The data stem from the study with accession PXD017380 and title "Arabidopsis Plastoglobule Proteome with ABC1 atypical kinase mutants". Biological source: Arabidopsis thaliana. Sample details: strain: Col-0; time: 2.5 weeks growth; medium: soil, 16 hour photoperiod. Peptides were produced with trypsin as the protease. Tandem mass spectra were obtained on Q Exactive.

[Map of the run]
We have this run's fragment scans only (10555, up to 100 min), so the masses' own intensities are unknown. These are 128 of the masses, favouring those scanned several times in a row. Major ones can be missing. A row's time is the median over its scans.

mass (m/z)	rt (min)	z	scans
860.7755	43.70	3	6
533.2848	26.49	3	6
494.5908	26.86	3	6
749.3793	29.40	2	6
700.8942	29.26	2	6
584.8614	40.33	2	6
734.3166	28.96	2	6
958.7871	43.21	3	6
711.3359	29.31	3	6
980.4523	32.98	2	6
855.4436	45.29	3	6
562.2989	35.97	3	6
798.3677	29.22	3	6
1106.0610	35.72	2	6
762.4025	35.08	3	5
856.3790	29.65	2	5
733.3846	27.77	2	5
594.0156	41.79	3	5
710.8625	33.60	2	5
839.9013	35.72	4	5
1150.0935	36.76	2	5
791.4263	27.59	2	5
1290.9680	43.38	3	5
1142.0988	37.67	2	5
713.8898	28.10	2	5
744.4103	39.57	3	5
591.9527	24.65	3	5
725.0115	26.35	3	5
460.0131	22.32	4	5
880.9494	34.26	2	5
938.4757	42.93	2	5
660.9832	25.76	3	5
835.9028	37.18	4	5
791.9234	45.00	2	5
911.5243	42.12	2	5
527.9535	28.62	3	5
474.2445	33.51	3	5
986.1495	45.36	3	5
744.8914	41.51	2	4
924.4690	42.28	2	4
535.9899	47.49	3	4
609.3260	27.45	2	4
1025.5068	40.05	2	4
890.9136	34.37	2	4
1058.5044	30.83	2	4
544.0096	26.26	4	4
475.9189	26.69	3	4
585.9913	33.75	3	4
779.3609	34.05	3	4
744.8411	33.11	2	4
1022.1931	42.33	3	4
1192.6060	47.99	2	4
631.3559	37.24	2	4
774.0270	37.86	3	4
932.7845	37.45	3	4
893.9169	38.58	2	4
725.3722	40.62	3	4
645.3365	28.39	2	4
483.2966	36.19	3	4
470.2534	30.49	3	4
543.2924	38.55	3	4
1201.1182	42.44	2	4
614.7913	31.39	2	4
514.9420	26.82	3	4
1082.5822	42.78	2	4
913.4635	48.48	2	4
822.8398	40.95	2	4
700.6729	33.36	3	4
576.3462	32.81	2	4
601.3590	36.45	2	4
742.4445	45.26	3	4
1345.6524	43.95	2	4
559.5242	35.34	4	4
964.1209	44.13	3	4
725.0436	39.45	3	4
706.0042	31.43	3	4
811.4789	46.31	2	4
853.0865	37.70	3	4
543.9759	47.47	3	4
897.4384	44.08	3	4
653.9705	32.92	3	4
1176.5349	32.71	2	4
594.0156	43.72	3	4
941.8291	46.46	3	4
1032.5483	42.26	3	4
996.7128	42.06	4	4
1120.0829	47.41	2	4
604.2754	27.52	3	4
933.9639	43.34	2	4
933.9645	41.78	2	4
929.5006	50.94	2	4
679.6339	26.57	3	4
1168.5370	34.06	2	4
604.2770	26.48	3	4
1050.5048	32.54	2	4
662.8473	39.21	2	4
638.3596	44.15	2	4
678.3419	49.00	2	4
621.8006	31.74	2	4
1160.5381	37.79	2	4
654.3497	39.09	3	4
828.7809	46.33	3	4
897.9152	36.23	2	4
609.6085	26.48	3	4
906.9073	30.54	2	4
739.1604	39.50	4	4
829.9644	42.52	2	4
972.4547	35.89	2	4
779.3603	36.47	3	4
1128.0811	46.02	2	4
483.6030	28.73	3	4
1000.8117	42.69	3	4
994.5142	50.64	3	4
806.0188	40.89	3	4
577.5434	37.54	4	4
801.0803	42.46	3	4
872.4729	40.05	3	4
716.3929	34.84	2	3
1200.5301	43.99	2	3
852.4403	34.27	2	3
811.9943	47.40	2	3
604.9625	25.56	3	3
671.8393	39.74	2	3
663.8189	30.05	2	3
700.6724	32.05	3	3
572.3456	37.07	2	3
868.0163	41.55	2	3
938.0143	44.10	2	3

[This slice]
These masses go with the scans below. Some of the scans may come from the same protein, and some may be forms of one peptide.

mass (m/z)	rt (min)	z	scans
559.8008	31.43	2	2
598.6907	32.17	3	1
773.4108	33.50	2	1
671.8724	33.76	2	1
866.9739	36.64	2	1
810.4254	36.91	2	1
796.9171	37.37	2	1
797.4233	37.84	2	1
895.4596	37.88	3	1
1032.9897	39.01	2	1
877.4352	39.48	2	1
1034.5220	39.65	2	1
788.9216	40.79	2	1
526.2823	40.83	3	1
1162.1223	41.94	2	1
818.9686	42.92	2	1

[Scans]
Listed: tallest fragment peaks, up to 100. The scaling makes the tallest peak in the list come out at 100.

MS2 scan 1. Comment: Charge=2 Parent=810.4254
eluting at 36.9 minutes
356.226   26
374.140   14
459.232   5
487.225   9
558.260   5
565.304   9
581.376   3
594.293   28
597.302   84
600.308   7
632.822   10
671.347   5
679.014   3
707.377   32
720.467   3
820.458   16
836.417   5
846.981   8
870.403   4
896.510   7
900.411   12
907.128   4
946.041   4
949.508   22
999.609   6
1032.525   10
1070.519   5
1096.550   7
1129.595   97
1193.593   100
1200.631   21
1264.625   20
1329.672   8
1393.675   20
First choice: ILEAPM(ox)EIIAGGDFK
Chance of being right: 99%
Matched peaks:
ion	m/z
int PM(ox)E	374.140
int PM(ox)EI	487.225
y_11-CH4SO++	565.304
y_6	594.293
y_11++	597.302
int PM(ox)EII	600.308
y_12++	632.822
b_6	671.347
y_7	707.377
y_8	820.458
y_9	949.508
y_10	1096.550
y_11-CH4SO	1129.595
y_11	1193.593
y_12-CH4SO	1200.631
y_12	1264.625
y_13-CH4SO	1329.672
y_13	1393.675

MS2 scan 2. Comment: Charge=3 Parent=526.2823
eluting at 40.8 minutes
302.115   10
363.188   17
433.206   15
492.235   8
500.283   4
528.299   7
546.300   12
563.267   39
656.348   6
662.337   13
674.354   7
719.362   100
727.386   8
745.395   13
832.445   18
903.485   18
First choice: TSMLLQALGVAESEK
Chance of being right: 99%
Matched peaks:
ion	m/z
b_3-H2O	302.115
y_3	363.188
b_4	433.206
y_4	492.235
b_5	546.300
y_5	563.267
b_6-H2O	656.348
y_6	662.337
b_6	674.354
y_7	719.362
b_7-H2O	727.386
b_7	745.395
y_8	832.445
y_9	903.485

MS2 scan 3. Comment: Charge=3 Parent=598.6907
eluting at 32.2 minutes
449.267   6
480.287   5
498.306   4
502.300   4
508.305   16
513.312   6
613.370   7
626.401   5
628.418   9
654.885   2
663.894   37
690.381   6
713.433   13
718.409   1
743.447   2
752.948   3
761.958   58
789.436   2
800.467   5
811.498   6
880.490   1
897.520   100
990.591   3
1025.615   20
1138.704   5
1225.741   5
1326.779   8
First choice: TAVPVTSLKPGDQVLIR
Chance of being right: 99%
Matched peaks:
ion	m/z
y_8++	449.267
y_14+++	508.305
y_9++	513.312
y_11++	613.370
y_5	628.418
y_12-H2O++	654.885
y_12++	663.894
y_13++	713.433
y_6	743.447
y_14-H2O++	752.948
y_14++	761.958
y_7	800.467
y_15++	811.498
y_8-NH3	880.490
y_8	897.520
y_9	1025.615
y_10	1138.704
y_11	1225.741
y_12	1326.779

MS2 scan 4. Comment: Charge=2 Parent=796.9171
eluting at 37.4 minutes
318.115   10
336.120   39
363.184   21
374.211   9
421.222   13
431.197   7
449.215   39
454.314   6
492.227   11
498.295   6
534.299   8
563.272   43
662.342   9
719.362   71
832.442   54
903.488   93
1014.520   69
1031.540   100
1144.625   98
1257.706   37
Relative to scan 2, the neutral mass is about 15.99 Da heavier. The peaks in common include scan 2's y_3, y_4, y_5, y_6, y_7, y_8 and y_9.
First choice: TSM(ox)LLQALGVAESEK
Chance of being right: 99%
Matched peaks:
ion	m/z
b_3-H2O	318.115
b_3	336.120
y_3	363.184
int M(ox)LL	374.211
b_4-H2O	431.197
b_4	449.215
y_4	492.227
b_5-CH4SO	498.295
y_5	563.272
y_6	662.342
y_7	719.362
y_8	832.442
y_9	903.488
y_10-NH3	1014.520
y_10	1031.540
y_11	1144.625
y_12	1257.706

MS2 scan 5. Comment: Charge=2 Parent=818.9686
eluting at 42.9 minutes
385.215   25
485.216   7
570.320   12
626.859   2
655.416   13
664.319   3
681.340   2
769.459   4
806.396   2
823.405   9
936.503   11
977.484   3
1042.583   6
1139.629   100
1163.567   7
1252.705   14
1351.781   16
First choice: WVVLPSWNPVAAIGK
Chance of being right: 90%
Matched peaks:
ion	m/z
int PSWN	485.216
y_11++	570.320
y_12++	626.859
y_7	655.416
int PSWNPV	681.340
y_8	769.459
y_10	1042.583
y_11	1139.629
y_12	1252.705
y_13	1351.781

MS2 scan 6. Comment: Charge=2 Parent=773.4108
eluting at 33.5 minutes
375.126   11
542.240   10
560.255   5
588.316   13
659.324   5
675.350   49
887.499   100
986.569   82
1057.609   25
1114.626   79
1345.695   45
First choice: SLGC(pam)GAVLVSGNELR
Chance of being right: 75%
Matched peaks:
ion	m/z
b_6-H2O	542.240
b_6	560.255
y_5	588.316
b_7	659.324
y_6	675.350
y_8	887.499
y_9	986.569
y_10	1057.609
y_11	1114.626
y_13	1345.695

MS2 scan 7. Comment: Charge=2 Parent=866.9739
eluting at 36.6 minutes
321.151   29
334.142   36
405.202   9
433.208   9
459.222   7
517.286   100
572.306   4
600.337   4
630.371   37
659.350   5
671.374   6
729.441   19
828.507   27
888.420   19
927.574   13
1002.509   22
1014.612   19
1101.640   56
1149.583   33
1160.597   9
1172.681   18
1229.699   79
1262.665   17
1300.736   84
First choice: FGEVAGASSVVVLPVC(pam)K
Chance of being right: 70%
Matched peaks:
ion	m/z
b_3	334.142
b_4	433.208
y_4	517.286
y_5	630.371
y_6	729.441
y_7	828.507
y_8	927.574
y_9	1014.612
y_10	1101.640
y_11	1172.681
y_12	1229.699
y_13	1300.736

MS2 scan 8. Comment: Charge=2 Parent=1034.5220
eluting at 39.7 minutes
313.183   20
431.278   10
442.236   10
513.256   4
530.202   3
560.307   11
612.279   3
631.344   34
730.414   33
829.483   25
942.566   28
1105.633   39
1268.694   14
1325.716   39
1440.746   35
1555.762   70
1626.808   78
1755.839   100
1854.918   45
First choice: NVVEADDGYYLVVAENGLK
Chance of being right: 99%
Matched peaks:
ion	m/z
b_4	442.236
y_5	560.307
y_6	631.344
y_7	730.414
y_8	829.483
y_9	942.566
y_10	1105.633
y_11	1268.694
y_12	1325.716
y_13	1440.746
y_14	1555.762
y_15	1626.808
y_16	1755.839
y_17	1854.918

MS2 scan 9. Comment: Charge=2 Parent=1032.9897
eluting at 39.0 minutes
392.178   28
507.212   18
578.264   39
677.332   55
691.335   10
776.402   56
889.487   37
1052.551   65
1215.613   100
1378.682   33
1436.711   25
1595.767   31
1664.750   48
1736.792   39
First choice: TVEADNGYYYLVVADGGMK
Chance of being right: 90%
Matched peaks:
ion	m/z
y_6	578.264
y_7	677.332
y_8	776.402
y_9	889.487
y_10	1052.551
y_11	1215.613
y_12	1378.682

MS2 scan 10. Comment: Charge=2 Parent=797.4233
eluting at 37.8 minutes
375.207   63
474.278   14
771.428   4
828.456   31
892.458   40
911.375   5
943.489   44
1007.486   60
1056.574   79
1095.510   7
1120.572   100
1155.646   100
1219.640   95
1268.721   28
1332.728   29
First choice: NFIVIDGSM(ox)AELIR
Chance of being right: 90%
Matched peaks:
ion	m/z
b_3	375.207
b_4	474.278
y_8-CH4SO	828.456
y_8	892.458
y_9-CH4SO	943.489
y_9	1007.486
y_10-CH4SO	1056.574
y_10	1120.572
y_11-CH4SO	1155.646
y_11	1219.640
y_12-CH4SO	1268.721
y_12	1332.728

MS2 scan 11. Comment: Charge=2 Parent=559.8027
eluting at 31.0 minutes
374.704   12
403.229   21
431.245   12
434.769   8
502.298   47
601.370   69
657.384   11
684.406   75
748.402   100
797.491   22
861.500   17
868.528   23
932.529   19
First choice: GEAIM(ox)VVIDR
Chance of being right: 99%
Matched peaks:
ion	m/z
y_6++	374.704
y_3	403.229
y_7++	431.245
y_4	502.298
y_5	601.370
y_6-CH4SO	684.406
y_6	748.402
y_7-CH4SO	797.491
y_7	861.500
y_8-CH4SO	868.528
y_8	932.529

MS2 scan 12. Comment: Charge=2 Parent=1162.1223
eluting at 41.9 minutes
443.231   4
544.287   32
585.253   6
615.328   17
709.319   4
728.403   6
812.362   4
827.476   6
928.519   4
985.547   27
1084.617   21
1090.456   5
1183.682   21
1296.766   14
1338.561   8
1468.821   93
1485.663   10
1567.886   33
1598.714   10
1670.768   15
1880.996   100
First choice: TNLNPSEVGDIVVGTVLAPGSQR
Chance of being right: 99%
Matched peaks:
ion	m/z
b_4	443.231
y_5	544.287
int PSEVGD	585.253
y_6	615.328
y_7	728.403
y_8	827.476
y_9	928.519
y_10	985.547
y_11	1084.617
y_12	1183.682
y_13	1296.766
y_15	1468.821
y_16	1567.886
y_19	1880.996

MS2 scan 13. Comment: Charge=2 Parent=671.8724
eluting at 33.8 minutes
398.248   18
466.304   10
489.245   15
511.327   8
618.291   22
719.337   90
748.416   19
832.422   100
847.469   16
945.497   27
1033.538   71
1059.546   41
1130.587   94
First choice: LVANLITEAGADR
Chance of being right: 99%
Matched peaks:
ion	m/z
y_5	489.245
b_5	511.327
y_6	618.291
y_7	719.337
y_8	832.422
y_9	945.497
y_10	1059.546
y_11	1130.587

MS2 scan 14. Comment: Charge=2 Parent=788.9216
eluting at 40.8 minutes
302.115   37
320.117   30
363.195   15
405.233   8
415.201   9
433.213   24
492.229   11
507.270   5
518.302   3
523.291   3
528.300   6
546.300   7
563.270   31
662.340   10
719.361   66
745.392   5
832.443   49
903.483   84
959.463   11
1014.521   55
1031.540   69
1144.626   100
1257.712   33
The same neutral mass as scan 2, in a different charge state and at about the same time. Shared peaks include scan 2's b_5, b_7, y_4, y_5, y_6, y_7, y_8 and y_9.
First choice: TSMLLQALGVAESEK
Chance of being right: 99%
Matched peaks:
ion	m/z
b_3-H2O	302.115
b_4-H2O	415.201
b_4	433.213
y_4	492.229
y_10-H2O++	507.270
a_5	518.302
b_5	546.300
y_5	563.270
y_6	662.340
y_7	719.361
b_7	745.392
y_8	832.443
y_9	903.483
y_10-NH3	1014.521
y_10	1031.540
y_11	1144.626
y_12	1257.712

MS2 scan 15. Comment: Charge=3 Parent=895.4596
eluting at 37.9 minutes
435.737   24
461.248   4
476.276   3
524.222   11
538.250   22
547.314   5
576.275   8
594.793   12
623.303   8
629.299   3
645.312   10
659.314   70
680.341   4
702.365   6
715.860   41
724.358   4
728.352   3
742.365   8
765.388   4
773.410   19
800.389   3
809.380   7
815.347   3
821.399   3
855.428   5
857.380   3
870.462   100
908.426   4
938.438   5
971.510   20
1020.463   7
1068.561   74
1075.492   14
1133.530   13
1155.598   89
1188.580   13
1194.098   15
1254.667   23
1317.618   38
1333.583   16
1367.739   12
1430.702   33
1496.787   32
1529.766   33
First choice: PSLYDAYQHIELVSPTPPEAEVTK
Chance of being right: 99%
Matched peaks:
ion	m/z
y_8++	435.737
b_4	461.248
y_4	476.276
b_9++	538.250
y_5	547.314
b_5	576.275
b_10++	594.793
b_6-H2O	629.299
b_11++	659.314
b_12++	715.860
b_13++	765.388
y_7	773.410
b_14-NH3++	800.389
y_8	870.462
b_8	938.438
y_9	971.510
y_10	1068.561
b_9	1075.492
y_11	1155.598
b_10	1188.580
y_21++	1194.098
y_12	1254.667
b_11	1317.618
y_13	1367.739
b_12	1430.702
y_14	1496.787
b_13	1529.766

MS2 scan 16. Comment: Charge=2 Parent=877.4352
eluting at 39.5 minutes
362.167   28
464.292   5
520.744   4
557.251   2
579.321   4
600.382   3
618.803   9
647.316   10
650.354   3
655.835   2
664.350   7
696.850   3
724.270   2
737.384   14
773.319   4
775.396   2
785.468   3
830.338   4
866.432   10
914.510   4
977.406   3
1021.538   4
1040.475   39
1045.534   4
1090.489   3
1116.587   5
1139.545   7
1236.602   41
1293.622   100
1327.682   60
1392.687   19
First choice: FDVVGPVC(pam)ESADFLGK
Chance of being right: 90%
Matched peaks:
ion	m/z
y_4	464.292
y_9++	520.744
y_5	579.321
y_11++	618.803
y_12++	647.316
y_6	650.354
y_13++	696.850
y_7	737.384
y_8	866.432
y_9	1040.475
y_10	1139.545
y_11	1236.602
y_12	1293.622
y_13	1392.687

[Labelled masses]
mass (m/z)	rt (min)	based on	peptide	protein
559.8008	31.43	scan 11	GEAIM(ox)VVIDR	RAF1.1
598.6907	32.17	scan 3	TAVPVTSLKPGDQVLIR	3-dehydroquinate synthase (B9DHA5)
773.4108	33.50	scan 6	SLGC(pam)GAVLVSGNELR (uncertain)	LYSA2 (or a close relative), if the peptide is right
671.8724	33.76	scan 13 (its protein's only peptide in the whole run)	LVANLITEAGADR	PRS1 (or a close relative) (rests on one peptide)
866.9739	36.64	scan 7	FGEVAGASSVVVLPVC(pam)K (uncertain)	RAF1.1, if the peptide is right
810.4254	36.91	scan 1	ILEAPM(ox)EIIAGGDFK	RAF1.2
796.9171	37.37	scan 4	TSM(ox)LLQALGVAESEK	RAF1.2
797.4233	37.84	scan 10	NFIVIDGSM(ox)AELIR	LYSA2 (or a close relative)
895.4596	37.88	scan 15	PSLYDAYQHIELVSPTPPEAEVTK	LYSA2
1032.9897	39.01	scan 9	TVEADNGYYYLVVADGGMK	RAF1.1
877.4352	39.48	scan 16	FDVVGPVC(pam)ESADFLGK	LYSA2 (or a close relative)
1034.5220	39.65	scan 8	NVVEADDGYYLVVAENGLK	RAF1.2
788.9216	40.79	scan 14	TSMLLQALGVAESEK	RAF1.2
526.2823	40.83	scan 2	TSMLLQALGVAESEK	RAF1.2
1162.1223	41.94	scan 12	TNLNPSEVGDIVVGTVLAPGSQR	PED1
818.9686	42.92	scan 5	WVVLPSWNPVAAIGK	RAF1.2

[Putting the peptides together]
- Scans 1, 2, 4, 5, 8 and 14: 4 peptides of Rubisco accumulation factor 1.2, chloroplastic (RAF1.2, Q9SR19). These scans cover residues 241-255, 319-333, 344-358 and 390-408 of its 449 residues.
- Scans 9 and 11: 2 peptides of Rubisco accumulation factor 1.1, chloroplastic (RAF1.1, Q9LKR8). These scans cover residues 362-371 and 375-393 of its 434 residues. Scan 7 may belong here too.
- Scans 10, 15 and 16: 3 peptides of Diaminopimelate decarboxylase 2, chloroplastic (LYSA2, Q94A94). These scans cover residues 371-424 of its 489 residues. 2 of the peptides could also come from a close relative. Scan 6 may belong here too.